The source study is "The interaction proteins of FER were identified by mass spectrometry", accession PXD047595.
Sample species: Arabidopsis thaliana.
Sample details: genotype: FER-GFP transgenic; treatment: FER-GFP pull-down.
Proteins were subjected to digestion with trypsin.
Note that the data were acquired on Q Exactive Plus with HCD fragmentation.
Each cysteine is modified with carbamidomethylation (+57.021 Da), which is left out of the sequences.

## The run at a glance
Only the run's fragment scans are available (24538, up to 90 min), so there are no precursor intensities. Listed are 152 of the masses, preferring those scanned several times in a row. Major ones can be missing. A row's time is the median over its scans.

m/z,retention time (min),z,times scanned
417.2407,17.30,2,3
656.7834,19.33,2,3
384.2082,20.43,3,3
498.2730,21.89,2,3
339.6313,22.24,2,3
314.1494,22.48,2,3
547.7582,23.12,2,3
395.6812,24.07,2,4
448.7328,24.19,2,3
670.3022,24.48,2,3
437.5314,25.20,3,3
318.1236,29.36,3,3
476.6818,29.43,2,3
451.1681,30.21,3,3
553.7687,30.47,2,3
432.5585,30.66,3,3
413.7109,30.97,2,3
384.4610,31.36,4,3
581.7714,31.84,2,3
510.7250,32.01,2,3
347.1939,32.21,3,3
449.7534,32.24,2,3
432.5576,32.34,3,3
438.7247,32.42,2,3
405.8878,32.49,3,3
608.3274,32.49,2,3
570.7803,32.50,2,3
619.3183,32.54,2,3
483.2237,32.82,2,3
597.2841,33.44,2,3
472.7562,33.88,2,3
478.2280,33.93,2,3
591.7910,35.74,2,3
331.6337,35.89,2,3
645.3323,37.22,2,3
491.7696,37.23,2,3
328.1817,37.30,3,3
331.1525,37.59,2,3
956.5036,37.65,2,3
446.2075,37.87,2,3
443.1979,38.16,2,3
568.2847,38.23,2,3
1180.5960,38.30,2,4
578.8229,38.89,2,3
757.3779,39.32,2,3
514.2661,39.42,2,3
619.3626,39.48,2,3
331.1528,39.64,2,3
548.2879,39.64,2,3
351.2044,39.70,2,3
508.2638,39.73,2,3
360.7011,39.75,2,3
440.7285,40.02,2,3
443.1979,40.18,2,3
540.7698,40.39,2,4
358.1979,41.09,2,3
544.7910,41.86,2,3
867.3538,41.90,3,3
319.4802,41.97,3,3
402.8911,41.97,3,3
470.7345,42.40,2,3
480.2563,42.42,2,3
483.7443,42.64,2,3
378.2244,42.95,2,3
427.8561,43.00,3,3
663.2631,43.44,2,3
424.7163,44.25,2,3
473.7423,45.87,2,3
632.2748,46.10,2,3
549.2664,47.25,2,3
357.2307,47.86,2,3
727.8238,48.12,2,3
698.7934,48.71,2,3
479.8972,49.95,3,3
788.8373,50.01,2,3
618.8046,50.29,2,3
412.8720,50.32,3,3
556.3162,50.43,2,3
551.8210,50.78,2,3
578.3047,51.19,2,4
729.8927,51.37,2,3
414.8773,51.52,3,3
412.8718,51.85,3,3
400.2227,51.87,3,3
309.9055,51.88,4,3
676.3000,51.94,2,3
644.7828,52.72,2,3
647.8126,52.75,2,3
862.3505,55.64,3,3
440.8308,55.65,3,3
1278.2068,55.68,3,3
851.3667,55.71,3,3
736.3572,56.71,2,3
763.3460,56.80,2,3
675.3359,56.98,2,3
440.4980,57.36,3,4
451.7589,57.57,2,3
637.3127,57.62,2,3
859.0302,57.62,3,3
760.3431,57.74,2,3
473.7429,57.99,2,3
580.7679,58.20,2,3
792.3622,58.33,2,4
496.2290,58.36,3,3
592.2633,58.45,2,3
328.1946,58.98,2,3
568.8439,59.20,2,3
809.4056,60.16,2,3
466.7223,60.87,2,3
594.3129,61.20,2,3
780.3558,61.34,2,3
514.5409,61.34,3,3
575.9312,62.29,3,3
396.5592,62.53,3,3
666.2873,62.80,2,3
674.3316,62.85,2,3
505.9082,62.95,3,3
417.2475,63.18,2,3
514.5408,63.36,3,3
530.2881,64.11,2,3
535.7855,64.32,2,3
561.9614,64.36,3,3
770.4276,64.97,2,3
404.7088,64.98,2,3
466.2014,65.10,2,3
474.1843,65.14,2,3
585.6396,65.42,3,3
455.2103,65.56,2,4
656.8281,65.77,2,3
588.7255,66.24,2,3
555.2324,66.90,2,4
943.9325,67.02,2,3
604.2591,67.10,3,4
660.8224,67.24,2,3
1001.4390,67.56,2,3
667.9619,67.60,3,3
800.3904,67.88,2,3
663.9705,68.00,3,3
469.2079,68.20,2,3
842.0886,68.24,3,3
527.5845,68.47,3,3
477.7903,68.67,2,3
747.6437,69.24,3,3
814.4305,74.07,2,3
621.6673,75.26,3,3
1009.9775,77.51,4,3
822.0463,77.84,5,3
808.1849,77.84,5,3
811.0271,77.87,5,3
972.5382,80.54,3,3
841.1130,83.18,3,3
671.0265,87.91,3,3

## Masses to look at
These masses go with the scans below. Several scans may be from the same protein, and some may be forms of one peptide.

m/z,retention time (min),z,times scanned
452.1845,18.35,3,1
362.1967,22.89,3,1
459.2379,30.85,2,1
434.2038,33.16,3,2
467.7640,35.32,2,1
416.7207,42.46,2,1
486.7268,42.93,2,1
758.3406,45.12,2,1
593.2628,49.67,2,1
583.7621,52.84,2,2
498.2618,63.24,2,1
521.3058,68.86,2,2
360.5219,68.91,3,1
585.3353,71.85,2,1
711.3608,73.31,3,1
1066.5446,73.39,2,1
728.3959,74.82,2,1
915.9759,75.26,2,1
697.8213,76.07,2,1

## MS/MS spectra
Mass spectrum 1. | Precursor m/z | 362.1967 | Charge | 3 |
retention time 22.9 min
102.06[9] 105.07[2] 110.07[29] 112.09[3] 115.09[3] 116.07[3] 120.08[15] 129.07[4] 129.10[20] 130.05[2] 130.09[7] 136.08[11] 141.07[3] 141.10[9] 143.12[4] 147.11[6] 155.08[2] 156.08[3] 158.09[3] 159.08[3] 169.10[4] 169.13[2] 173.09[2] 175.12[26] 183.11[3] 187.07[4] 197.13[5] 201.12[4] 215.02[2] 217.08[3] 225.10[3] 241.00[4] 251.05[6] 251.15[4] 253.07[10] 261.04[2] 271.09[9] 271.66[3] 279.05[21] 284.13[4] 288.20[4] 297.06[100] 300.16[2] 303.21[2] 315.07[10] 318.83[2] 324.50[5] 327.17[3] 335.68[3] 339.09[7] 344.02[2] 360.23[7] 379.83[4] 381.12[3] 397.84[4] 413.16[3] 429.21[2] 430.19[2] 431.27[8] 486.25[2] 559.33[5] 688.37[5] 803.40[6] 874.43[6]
Peak identities:
mz,ion
175.12,y1
303.21,y2
360.23,y3
431.27,y4
559.33,y5
688.37,y6
803.40,y7
874.43,y8
486.25,y9++
324.50,y9+++
158.09,y1-NH3
271.66,y5-NH3++
335.68,y6-H2O++
429.21,y8-NH3++
102.06,Imm-E
112.09,Imm-R-NH3
Assignment: LPADEQAGKR - almost certain, 99%

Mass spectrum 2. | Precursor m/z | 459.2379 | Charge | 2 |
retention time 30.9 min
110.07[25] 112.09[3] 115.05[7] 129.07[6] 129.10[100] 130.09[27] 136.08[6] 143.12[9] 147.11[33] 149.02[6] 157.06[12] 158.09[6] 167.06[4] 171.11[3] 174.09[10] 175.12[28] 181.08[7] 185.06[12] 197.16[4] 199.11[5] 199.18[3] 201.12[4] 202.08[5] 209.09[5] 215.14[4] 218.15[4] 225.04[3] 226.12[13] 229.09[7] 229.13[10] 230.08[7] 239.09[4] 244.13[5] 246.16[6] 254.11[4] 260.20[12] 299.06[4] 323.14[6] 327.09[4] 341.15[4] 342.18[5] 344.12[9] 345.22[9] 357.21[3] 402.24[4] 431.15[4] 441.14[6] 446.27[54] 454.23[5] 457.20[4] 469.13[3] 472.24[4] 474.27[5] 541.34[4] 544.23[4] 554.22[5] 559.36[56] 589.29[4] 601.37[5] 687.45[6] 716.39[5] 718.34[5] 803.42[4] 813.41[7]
Peak identities:
mz,ion
147.11,y1
260.20,y2
601.37,y5
716.39,y6
803.42,y7
202.08,b2
431.15,b4
129.10,y1-H2O
130.09,y1-NH3
185.06,b2-NH3
174.09,a2
Assignment: NSDNNLIK - almost certain, 99%

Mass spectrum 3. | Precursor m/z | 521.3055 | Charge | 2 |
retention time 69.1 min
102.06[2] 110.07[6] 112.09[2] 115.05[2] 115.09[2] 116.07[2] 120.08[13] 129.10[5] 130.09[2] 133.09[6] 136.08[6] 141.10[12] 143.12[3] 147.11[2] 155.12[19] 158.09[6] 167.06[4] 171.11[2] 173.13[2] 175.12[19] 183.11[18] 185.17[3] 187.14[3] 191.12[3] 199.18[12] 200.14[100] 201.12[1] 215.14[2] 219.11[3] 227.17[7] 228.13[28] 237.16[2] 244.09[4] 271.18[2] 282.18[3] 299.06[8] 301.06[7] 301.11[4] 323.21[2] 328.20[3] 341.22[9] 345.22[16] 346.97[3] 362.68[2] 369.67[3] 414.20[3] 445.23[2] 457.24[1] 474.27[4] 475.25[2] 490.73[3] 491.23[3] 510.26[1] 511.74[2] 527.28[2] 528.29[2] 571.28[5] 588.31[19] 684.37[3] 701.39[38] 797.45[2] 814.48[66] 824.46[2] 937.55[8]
Peak identities:
mz,ion
175.12,y1
345.22,y3
474.27,y4
588.31,y5
701.39,y6
814.48,y7
228.13,b2
341.22,b3
158.09,y1-NH3
271.18,y2-NH3
328.20,y3-NH3
457.24,y4-NH3
571.28,y5-NH3
684.37,y6-NH3
797.45,y7-NH3
323.21,b3-H2O
200.14,a2
143.12,int GI-CO
171.11,int GI
199.18,int IL-CO
227.17,int IL
244.09,int NE
301.11,int NEG
414.20,int LNEG
102.06,Imm-E
112.09,Imm-R-NH3
Assignment: NILLNEGIR - almost certain, 99%

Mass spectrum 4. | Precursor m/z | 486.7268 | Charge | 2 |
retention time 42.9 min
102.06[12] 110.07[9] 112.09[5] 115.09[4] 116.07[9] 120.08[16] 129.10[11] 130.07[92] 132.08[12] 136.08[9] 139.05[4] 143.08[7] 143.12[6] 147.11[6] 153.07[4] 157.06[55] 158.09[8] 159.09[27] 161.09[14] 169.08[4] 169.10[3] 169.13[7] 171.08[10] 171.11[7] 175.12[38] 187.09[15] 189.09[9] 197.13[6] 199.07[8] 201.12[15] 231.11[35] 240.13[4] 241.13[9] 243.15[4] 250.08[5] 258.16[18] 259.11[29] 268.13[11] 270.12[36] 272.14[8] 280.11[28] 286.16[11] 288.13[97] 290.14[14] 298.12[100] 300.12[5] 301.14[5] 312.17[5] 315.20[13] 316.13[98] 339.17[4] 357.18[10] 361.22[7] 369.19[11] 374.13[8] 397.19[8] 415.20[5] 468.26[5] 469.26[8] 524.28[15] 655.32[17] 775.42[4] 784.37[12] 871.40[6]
Peak identities:
mz,ion
175.12,y1
361.22,y3
524.28,y4
655.32,y5
784.37,y6
871.40,y7
189.09,b2
158.09,y1-NH3
171.08,b2-H2O
300.12,b3-H2O
161.09,a2
102.06,Imm-E
112.09,Imm-R-NH3
136.08,Imm-Y
Assignment: TSEMYSVR - highly likely, 90%

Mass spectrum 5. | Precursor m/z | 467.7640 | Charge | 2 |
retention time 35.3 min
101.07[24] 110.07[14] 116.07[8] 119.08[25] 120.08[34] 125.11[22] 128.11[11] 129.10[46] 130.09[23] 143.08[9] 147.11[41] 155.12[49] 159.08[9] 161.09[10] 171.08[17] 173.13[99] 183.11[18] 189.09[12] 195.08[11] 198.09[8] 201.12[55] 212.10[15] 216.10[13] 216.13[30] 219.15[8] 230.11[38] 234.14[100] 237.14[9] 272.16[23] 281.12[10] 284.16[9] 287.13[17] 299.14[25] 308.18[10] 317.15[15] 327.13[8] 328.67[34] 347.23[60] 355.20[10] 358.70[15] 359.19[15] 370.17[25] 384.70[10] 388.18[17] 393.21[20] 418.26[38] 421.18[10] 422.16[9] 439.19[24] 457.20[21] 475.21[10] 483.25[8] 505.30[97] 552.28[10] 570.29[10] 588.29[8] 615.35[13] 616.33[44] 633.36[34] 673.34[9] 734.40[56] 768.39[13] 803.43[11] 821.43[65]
Peak identities:
mz,ion
147.11,y1
234.14,y2
347.23,y3
159.08,b2
216.10,b3
287.13,b4
588.29,b7
129.10,y1-H2O
130.09,y1-NH3
216.13,y2-H2O
198.09,b3-H2O
570.29,b7-H2O
272.16,int ASL
Assignment: TGGASLTLSK - almost certain, 98%

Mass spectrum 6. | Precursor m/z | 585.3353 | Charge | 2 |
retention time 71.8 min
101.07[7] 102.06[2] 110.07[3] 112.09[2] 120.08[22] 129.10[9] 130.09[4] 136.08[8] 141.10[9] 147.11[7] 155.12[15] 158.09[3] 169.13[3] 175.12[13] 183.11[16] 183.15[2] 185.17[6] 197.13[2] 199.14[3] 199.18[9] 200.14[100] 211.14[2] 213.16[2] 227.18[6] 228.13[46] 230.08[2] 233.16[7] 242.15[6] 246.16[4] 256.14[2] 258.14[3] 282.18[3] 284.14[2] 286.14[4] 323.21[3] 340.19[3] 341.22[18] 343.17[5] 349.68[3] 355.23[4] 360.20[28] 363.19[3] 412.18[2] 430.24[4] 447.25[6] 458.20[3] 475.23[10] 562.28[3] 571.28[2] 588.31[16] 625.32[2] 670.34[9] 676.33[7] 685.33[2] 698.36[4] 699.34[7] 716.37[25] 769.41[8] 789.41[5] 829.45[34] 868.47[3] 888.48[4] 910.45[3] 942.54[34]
Peak identities:
mz,ion
175.12,y1
246.16,y2
360.20,y3
475.23,y4
588.31,y5
716.37,y6
829.45,y7
942.54,y8
228.13,b2
341.22,b3
158.09,y1-NH3
458.20,y4-NH3
571.28,y5-NH3
698.36,y6-H2O
699.34,y6-NH3
349.68,y6-H2O++
323.21,b3-H2O
200.14,a2
199.18,int IL-CO
227.18,int IL
230.08,int DN
242.15,int LQ
355.23,int LLQ
101.07,Imm-Q
112.09,Imm-R-NH3
Assignment: NILLQIDNAR - almost certain, 99%

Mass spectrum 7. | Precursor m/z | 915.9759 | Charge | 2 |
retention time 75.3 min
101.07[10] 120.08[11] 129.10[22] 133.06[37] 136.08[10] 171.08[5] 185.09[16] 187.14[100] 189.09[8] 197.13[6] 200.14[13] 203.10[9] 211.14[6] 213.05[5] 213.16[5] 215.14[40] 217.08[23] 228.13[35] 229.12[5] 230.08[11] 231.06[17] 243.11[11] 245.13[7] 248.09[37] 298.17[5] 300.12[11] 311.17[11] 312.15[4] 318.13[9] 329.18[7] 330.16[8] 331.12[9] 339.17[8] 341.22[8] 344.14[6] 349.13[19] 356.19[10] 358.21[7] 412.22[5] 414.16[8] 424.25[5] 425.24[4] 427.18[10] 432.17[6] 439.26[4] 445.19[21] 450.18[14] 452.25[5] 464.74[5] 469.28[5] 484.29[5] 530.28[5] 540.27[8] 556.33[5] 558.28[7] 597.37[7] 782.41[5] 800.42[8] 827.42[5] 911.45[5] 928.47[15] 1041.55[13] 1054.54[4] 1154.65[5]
Peak identities:
mz,ion
133.06,y1
248.09,y2
349.13,y3
450.18,y4
215.14,b2
330.16,b3
445.19,b4
558.28,b5
800.42,b7
928.47,b8
464.74,b8++
1041.55,b9
1154.65,b10
230.08,y2-H2O
231.06,y2-NH3
331.12,y3-H2O
432.17,y4-H2O
197.13,b2-H2O
312.15,b3-H2O
427.18,b4-H2O
540.27,b5-H2O
782.41,b7-H2O
911.45,b8-NH3
187.14,a2
530.28,a5
185.09,int TT-H2O
189.09,int TD-CO
200.14,int LN-CO
203.10,int TT
217.08,int TD
228.13,int LN
229.12,int ID
243.11,int NQ
300.12,int TTD-H2O
311.17,int NLT-H2O
318.13,int TTD
329.18,int NLT
341.22,int ILN
344.14,int IDD
356.19,int NQI
469.28,int NQIL
484.29,int LKNQ
101.07,Imm-Q
Assignment: TIDDLKNQILNLTTDN - almost certain, 99%

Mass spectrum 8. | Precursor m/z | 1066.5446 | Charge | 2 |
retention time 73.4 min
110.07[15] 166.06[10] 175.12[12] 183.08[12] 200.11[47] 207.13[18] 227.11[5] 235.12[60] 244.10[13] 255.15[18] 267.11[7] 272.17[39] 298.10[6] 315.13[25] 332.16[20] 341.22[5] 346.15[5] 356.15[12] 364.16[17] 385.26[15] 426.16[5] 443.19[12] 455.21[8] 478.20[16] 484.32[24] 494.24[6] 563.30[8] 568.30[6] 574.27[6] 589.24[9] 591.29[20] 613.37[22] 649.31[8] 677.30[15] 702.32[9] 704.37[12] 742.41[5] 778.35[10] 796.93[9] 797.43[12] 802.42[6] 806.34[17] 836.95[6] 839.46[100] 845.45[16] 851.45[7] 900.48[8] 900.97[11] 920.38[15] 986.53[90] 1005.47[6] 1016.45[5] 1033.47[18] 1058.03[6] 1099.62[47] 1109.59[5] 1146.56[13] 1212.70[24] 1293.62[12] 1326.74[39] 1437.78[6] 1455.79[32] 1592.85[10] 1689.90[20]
Peak identities:
mz,ion
272.17,y2
385.26,y3
484.32,y4
613.37,y5
742.41,y6
839.46,y7
986.53,y8
1099.62,y9
1212.70,y10
1326.74,y11
1455.79,y12
1592.85,y13
796.93,y13++
1689.90,y14
845.45,y14++
315.13,b3
443.19,b4
677.30,b6
806.34,b7
920.38,b8
1033.47,b9
1146.56,b10
1293.62,b11
255.15,y2-NH3
1437.78,y12-H2O
836.95,y14-NH3++
900.48,y15-H2O++
900.97,y15-NH3++
298.10,b3-NH3
426.16,b4-NH3
1016.45,b9-NH3
649.31,a6
778.35,a7
1005.47,a9
1058.03,precursor-NH3++
267.11,int HE
341.22,int NLI
346.15,int PHE-H2O
356.15,int PEE
364.16,int PHE
455.21,int PEEV
478.20,int DQPH
494.24,int HENL
568.30,int PEEVL
591.29,int PHENL
704.37,int PHENLI
797.43,y13++ isotope
Assignment: AQDQPHENLIFPEEVLPR - almost certain, 99%

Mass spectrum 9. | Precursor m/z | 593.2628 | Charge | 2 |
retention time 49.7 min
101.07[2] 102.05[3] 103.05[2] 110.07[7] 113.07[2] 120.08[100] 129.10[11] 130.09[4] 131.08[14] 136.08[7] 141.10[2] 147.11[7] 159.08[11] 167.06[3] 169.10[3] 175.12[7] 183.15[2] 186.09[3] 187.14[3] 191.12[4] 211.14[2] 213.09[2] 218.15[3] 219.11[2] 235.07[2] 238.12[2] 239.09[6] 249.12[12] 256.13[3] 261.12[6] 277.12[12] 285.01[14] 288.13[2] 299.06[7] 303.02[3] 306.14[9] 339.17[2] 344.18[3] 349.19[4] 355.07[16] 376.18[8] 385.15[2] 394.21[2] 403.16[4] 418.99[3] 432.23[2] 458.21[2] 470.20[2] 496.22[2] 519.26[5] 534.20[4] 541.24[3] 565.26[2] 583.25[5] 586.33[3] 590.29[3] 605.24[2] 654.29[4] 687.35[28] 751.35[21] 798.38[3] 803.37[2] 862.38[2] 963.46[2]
Peak identities:
mz,ion
147.11,y1
218.15,y2
349.19,y3
496.22,y4
583.25,y5
654.29,y6
751.35,y7
376.18,y7++
159.08,b2
306.14,b3
129.10,y1-H2O
130.09,y1-NH3
432.23,y4-CH4SO
519.26,y5-CH4SO
590.29,y6-CH4SO
687.35,y7-CH4SO
862.38,y8-H2O
963.46,y9-CH4SO
288.13,b3-H2O
131.08,a2
141.10,int PA-CO
169.10,int PA
191.12,int AF-CO
219.11,int AF
235.07,int SM[Oxidation]
238.12,int PAS-H2O
249.12,int FE-CO
256.13,int PAS
277.12,int FE
403.16,int PASM[Oxidation]
534.20,int PASM[Oxidation]M
605.24,int PASM[Oxidation]MA
102.05,Imm-E
120.08,Imm-F
Assignment: SAFEPASM[Oxidation]MAK - highly likely, 85%; alternatively SAFEPASMM[Oxidation]AK - less likely, 5%
The peaks do not settle the modification site.

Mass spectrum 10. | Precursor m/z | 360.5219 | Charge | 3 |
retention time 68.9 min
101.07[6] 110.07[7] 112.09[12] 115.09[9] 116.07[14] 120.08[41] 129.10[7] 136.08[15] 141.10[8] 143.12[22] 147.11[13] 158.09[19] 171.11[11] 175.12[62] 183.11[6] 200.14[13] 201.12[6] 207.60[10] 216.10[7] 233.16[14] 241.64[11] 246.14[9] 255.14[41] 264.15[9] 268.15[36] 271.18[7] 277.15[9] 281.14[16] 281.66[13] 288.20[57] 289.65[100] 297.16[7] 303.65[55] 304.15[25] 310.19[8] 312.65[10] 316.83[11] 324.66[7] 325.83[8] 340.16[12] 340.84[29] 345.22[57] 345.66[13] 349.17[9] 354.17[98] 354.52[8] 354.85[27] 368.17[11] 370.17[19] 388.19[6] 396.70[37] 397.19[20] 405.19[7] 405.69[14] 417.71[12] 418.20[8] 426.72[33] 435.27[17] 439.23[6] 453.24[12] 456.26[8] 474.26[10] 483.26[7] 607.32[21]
Peak identities:
mz,ion
175.12,y1
288.20,y2
345.22,y3
370.17,y6++
426.72,y7++
483.26,y8++
158.09,y1-NH3
271.18,y2-NH3
417.71,y7-H2O++
418.20,y7-NH3++
200.14,a2
354.52,precursor-H2O+++
354.85,precursor-NH3+++
112.09,Imm-R-NH3
Assignment: NILLNEGIR with a calcium ion in place of two protons (+37.947 Da); the site is not settled - highly likely, 90%

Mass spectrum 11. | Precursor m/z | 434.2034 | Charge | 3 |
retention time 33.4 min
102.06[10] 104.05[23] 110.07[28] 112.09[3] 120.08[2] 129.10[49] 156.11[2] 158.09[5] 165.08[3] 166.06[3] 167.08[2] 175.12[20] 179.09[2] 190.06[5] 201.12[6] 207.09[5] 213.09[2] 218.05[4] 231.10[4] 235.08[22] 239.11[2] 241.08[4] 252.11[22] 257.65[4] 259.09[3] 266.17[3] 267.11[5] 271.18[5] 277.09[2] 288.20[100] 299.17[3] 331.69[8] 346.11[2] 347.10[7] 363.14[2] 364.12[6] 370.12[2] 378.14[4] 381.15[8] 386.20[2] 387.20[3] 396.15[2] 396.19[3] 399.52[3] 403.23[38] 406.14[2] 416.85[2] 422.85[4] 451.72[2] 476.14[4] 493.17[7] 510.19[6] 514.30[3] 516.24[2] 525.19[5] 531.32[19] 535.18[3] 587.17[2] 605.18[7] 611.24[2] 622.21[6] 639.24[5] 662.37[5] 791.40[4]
Peak identities:
mz,ion
175.12,y1
288.20,y2
403.23,y3
531.32,y4
266.17,y4++
662.37,y5
331.69,y5++
791.40,y6
396.19,y9+++
252.11,b2
381.15,b3
510.19,b4
639.24,b5
158.09,y1-NH3
271.18,y2-NH3
386.20,y3-NH3
514.30,y4-NH3
257.65,y4-NH3++
387.20,y6-H2O++
451.72,y7-H2O++
516.24,y8-H2O++
235.08,b2-NH3
363.14,b3-H2O
364.12,b3-NH3
493.17,b4-NH3
622.21,b5-NH3
611.24,a5
231.10,int EE-CO
239.11,int HE-CO
241.08,int EE-H2O
259.09,int EE
267.11,int HE
525.19,int HEEE
102.06,Imm-E
104.05,Imm-M
110.07,Imm-H
112.09,Imm-R-NH3
Assignment: NHEEEMKDLR - almost certain, 99%

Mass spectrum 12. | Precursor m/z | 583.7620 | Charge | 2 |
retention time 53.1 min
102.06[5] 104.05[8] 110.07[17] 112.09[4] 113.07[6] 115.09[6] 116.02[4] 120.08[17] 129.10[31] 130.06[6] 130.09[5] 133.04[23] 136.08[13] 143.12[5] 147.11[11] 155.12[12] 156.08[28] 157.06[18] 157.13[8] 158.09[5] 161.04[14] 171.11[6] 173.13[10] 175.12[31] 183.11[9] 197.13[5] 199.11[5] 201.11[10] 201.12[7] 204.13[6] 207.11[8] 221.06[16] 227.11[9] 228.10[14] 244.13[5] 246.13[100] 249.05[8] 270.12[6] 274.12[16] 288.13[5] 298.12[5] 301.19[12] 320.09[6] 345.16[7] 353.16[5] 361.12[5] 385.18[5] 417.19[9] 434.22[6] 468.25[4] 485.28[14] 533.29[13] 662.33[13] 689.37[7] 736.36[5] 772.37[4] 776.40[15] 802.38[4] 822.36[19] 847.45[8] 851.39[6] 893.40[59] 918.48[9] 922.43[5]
Peak identities:
mz,ion
175.12,y1
434.22,y3
533.29,y4
662.33,y5
822.36,y6
893.40,y7
274.12,b2
345.16,b3
158.09,y1-NH3
417.19,y3-NH3
133.04,a1
246.13,a2
361.12,int ACE
102.06,Imm-E
112.09,Imm-R-NH3
Assignment: CIACEVCVR - almost certain, 99%

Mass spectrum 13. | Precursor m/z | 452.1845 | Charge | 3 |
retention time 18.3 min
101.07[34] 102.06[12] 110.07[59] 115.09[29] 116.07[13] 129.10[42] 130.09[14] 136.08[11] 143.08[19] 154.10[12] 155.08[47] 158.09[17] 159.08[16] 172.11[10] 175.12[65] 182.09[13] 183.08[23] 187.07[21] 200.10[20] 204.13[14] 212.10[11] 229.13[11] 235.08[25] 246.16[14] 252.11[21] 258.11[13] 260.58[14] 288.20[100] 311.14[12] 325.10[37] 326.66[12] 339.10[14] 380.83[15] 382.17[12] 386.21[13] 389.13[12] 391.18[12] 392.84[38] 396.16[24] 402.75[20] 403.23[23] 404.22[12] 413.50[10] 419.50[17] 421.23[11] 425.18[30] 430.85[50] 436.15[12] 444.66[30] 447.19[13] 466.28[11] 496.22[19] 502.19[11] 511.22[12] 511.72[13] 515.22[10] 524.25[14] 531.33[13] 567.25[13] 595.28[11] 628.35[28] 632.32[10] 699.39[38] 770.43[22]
Relative to scan 11, the neutral mass is about 53.94 Da heavier. The peaks in common include that scan's b2, y1, y2, y3 and y4.
Peak identities:
mz,ion
175.12,y1
288.20,y2
403.23,y3
531.33,y4
252.11,b2
339.10,b5++
158.09,y1-NH3
386.21,y3-NH3
235.08,b2-NH3
430.85,precursor-CH4SO+++
102.06,Imm-E
110.07,Imm-H
Assignment: NHEEEM[Oxidation]KDLR + a calcium ion in place of two protons (+37.947 Da) (site open) - highly likely, 90%

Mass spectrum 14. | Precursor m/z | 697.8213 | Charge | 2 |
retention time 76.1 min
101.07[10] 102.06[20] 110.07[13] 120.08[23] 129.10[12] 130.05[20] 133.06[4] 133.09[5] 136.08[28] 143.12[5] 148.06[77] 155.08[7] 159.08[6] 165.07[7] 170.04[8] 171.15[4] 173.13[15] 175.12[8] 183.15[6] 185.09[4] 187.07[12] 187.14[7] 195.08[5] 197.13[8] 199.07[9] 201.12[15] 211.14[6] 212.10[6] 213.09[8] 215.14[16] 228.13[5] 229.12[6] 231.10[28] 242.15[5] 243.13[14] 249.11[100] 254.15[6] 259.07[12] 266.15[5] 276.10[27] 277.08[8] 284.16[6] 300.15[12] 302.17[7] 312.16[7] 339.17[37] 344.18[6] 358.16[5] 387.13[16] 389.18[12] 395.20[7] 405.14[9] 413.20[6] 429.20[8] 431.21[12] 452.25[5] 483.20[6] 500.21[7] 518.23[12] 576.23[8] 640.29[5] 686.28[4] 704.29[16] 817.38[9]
Peak identities:
mz,ion
148.06,y1
249.11,y2
187.07,b2
300.15,b3
429.20,b4
576.23,b5
704.29,b6
817.38,b7
130.05,y1-H2O
231.10,y2-H2O
344.18,y3-H2O
431.21,y4-H2O
640.29,b6-CH4SO
686.28,b6-H2O
159.08,a2
284.16,int SLT-H2O
302.17,int SLT
358.16,int DLE
387.13,int EM[Oxidation]Q-H2O
389.18,int M[Oxidation]QI
405.14,int EM[Oxidation]Q
518.23,int LEM[Oxidation]Q
101.07,Imm-Q
102.06,Imm-E
Assignment: ADLEM[Oxidation]QIESLTE - almost certain, 99%

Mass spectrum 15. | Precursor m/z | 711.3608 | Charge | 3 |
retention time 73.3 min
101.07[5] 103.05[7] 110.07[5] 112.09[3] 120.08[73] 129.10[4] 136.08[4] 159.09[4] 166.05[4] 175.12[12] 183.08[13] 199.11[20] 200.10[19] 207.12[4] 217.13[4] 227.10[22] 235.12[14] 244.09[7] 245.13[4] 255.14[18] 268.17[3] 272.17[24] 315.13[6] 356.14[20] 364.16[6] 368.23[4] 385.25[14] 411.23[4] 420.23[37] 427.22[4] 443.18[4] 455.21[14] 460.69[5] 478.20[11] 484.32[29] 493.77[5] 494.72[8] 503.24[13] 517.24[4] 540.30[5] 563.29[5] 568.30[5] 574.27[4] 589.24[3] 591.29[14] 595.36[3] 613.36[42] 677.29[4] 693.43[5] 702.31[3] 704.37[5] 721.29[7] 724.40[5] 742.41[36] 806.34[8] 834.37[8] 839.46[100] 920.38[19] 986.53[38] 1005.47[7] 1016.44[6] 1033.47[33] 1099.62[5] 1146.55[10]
Same neutral mass as scan 8, at another charge and at about the same time. The peaks in common include that scan's y2, y3, y4, y5, y6, y7, y8 and y9.
Peak identities:
mz,ion
175.12,y1
272.17,y2
385.25,y3
484.32,y4
613.36,y5
742.41,y6
839.46,y7
420.23,y7++
986.53,y8
493.77,y8++
1099.62,y9
200.10,b2
315.13,b3
443.18,b4
806.34,b7
920.38,b8
460.69,b8++
1033.47,b9
517.24,b9++
1146.55,b10
255.14,y2-NH3
368.23,y3-NH3
595.36,y5-H2O
724.40,y6-H2O
411.23,y7-H2O++
183.08,b2-NH3
1016.44,b9-NH3
1005.47,a9
199.11,int PE-CO
207.12,int PH-CO
217.13,int FP-CO
227.10,int PE
235.12,int PH
244.09,int QD
245.13,int FP
356.14,int PEE
364.16,int PHE
455.21,int PEEV
478.20,int DQPH
568.30,int PEEVL
591.29,int PHENL
704.37,int PHENLI
101.07,Imm-Q
110.07,Imm-H
112.09,Imm-R-NH3
120.08,Imm-F
Assignment: AQDQPHENLIFPEEVLPR - almost certain, 99%

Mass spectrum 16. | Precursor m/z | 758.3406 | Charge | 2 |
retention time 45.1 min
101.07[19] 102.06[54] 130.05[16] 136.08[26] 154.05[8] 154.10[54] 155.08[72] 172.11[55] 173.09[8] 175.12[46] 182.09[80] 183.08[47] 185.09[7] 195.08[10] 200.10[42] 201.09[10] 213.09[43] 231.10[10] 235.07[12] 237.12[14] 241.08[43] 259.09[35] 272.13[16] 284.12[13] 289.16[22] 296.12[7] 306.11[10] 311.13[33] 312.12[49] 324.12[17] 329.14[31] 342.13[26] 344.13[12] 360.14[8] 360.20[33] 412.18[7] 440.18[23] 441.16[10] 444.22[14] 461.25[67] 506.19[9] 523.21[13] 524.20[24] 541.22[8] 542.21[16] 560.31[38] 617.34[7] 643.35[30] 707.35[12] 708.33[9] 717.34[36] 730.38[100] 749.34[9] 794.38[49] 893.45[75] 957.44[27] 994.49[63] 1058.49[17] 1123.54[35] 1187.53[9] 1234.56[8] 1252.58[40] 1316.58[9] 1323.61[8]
Peak identities:
mz,ion
175.12,y1
289.16,y2
360.20,y3
461.25,y4
560.31,y5
707.35,y6
794.38,y7
957.44,y8
1058.49,y9
1187.53,y10
1316.58,y11
200.10,b2
329.14,b3
272.13,y2-NH3
444.22,y4-NH3
643.35,y6-CH4SO
730.38,y7-CH4SO
893.45,y8-CH4SO
994.49,y9-CH4SO
1123.54,y10-CH4SO
1252.58,y11-CH4SO
1323.61,y12-CH4SO
182.09,b2-H2O
183.08,b2-NH3
311.13,b3-H2O
312.12,b3-NH3
440.18,b4-H2O
441.16,b4-NH3
541.22,b5-H2O
542.21,b5-NH3
101.07,a1
172.11,a2
749.34,precursor-H2O++
155.08,int TA-H2O
173.09,int TA
201.09,int AE
213.09,int ET-H2O
231.10,int ET
235.07,int SM[Oxidation]
241.08,int EE-H2O
259.09,int EE
342.13,int EET-H2O
360.14,int EET
102.06,Imm-E
136.08,Imm-Y
Assignment: QAEETYSM[Oxidation]VTANR - almost certain, 99%

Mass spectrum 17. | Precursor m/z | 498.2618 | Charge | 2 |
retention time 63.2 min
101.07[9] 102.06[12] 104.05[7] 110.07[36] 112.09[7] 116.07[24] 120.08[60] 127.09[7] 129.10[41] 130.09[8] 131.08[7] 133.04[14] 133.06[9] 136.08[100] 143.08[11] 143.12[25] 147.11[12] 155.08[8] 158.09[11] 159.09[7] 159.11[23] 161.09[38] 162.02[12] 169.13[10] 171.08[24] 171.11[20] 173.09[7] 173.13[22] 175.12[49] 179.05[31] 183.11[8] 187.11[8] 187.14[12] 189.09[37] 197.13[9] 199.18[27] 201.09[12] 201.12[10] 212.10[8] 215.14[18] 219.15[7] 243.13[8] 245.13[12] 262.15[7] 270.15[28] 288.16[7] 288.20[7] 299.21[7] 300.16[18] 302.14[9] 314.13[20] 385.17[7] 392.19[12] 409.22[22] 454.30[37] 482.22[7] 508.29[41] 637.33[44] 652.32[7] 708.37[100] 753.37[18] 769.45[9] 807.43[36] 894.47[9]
Peak identities:
mz,ion
175.12,y1
262.15,y2
409.22,y3
508.29,y4
637.33,y5
708.37,y6
807.43,y7
894.47,y8
189.09,b2
288.16,b3
158.09,y1-NH3
245.13,y2-NH3
392.19,y3-NH3
171.08,b2-H2O
270.15,b3-H2O
161.09,a2
143.12,int VA-CO
159.11,int SV-CO
171.11,int VA
173.09,int AE-CO
187.11,int SV
201.09,int AE
300.16,int VAE
102.06,Imm-E
112.09,Imm-R-NH3
120.08,Imm-F
Assignment: TSVAEVFSR - almost certain, 99%

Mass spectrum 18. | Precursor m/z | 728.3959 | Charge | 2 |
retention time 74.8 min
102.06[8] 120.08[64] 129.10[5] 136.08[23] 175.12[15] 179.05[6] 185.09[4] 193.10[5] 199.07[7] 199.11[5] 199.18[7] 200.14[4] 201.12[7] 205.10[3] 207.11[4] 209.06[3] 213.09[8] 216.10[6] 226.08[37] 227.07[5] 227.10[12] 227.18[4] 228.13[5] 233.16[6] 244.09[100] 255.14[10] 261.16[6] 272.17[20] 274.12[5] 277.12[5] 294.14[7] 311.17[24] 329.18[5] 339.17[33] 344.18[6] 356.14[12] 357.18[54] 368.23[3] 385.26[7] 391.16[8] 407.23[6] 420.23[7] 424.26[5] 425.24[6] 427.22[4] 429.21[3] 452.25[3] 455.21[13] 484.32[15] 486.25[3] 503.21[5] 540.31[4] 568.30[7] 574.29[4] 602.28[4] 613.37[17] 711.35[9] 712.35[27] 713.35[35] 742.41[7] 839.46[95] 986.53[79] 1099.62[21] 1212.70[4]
Relative to scan 15, this peptide measures about 676.28 Da lighter. Shared peaks include scan 15's y3, y4, y5, y6, y7, y7++, y8 and y9. Shifted by that mass: that scan's b8 to 244.09 (b2 here), b9 to 357.18 (b3 here).
Peak identities:
mz,ion
175.12,y1
272.17,y2
385.26,y3
484.32,y4
613.37,y5
742.41,y6
839.46,y7
420.23,y7++
986.53,y8
1099.62,y9
1212.70,y10
244.09,b2
357.18,b3
255.14,y2-NH3
368.23,y3-NH3
226.08,b2-H2O
227.07,b2-NH3
339.17,b3-H2O
452.25,b4-H2O
102.06,a1
216.10,a2
329.18,a3
199.11,int PE-CO
199.18,int LI-CO
200.14,int NL-CO
227.10,int PE
227.18,int LI
228.13,int NL
233.16,int IF-CO
261.16,int IF
356.14,int PEE
455.21,int PEEV
503.21,int FPEE
568.30,int PEEVL
120.08,Imm-F
Assignment: ENLIFPEEVLPR - almost certain, 99%

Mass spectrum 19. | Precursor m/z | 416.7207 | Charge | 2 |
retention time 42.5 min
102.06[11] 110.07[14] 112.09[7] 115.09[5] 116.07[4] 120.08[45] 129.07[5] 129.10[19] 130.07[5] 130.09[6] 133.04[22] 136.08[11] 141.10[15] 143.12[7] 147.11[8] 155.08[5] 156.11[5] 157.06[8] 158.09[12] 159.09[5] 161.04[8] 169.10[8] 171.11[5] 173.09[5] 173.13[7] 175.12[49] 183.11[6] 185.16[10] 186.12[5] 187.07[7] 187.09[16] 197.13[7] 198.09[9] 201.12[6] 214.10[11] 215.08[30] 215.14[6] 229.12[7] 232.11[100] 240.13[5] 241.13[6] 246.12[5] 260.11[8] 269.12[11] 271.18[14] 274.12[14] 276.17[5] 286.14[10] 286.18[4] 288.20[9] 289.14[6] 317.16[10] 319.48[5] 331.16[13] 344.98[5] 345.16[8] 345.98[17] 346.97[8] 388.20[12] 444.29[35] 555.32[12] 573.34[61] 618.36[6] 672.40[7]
Peak identities:
mz,ion
175.12,y1
288.20,y2
444.29,y4
573.34,y5
672.40,y6
260.11,b2
158.09,y1-NH3
271.18,y2-NH3
555.32,y5-H2O
133.04,a1
232.11,a2
187.07,int EG
201.12,int VE-CO
229.12,int VE
286.14,int VEG
102.06,Imm-E
112.09,Imm-R-NH3
Assignment: CVEGVLR - almost certain, 98%

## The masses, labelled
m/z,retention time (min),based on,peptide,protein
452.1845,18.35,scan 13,"NHEEEM[Oxidation]KDLR, carrying a calcium ion in place of two protons (+37.947 Da) at an undetermined site","KRT10 of Homo sapiens (or a close relative), a contaminant"
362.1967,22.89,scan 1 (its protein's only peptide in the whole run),LPADEQAGKR,HSR201 like protein (Q0WLD8) (rests on one peptide)
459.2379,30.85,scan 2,NSDNNLIK,At5g28840
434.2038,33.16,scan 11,NHEEEMKDLR,"KRT10 of Homo sapiens (or a close relative), a contaminant"
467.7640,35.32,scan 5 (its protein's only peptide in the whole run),TGGASLTLSK,CTF2B (A0A178VVT9) (rests on one peptide)
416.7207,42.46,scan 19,CVEGVLR,At5g28840
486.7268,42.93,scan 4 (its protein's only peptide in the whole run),TSEMYSVR,PAS2 (rests on one peptide)
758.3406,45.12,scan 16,QAEETYSM[Oxidation]VTANR,psbD
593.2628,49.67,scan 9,SAFEPASM[Oxidation]MAK (site uncertain),TUBA2 (or a close relative)
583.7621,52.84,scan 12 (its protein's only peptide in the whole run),CIACEVCVR,ndhI (rests on one peptide)
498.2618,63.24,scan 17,TSVAEVFSR,TUBA2 (or a close relative)
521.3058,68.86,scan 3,NILLNEGIR,psbD
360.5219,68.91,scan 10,"NILLNEGIR and a calcium ion in place of two protons (+37.947 Da), position not fixed by the fragments",psbD
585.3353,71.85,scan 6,NILLQIDNAR,"KRT10 of Homo sapiens (or a close relative), a contaminant"
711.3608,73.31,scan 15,AQDQPHENLIFPEEVLPR,psbD
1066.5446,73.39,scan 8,AQDQPHENLIFPEEVLPR,psbD
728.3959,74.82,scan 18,ENLIFPEEVLPR,psbD
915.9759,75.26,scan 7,TIDDLKNQILNLTTDN,"KRT10 of Homo sapiens (or a close relative), a contaminant"
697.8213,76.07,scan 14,ADLEM[Oxidation]QIESLTE,"KRT10 of Homo sapiens (or a close relative), a contaminant"

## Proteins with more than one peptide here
- Scans 2 and 19: 2 peptides of GDP-mannose 3,5-epimerase (At5g28840, Q93VR3). These scans cover residues 251-257 and 307-314 of its 377 residues.
- Scans 3, 8, 10, 15, 16 and 18: 4 peptides of Photosystem II D2 protein (psbD, P56761). These scans cover residues 240-252, 319-327 and 332-349 of its 353 residues.
- Scans 6, 7, 11, 13 and 14: 4 peptides of Keratin, type I cytoskeletal 10 (KRT10, P13645, Homo sapiens), a common contaminant. These scans cover residues 202-217, 219-228, 267-278 and 286-295 of its 584 residues.
- Scans 9 and 17: 2 peptides of Tubulin alpha-2 chain (TUBA2, B9DGT7). These scans cover residues 294-304 and 382-390 of its 450 residues. Each could also come from a close relative.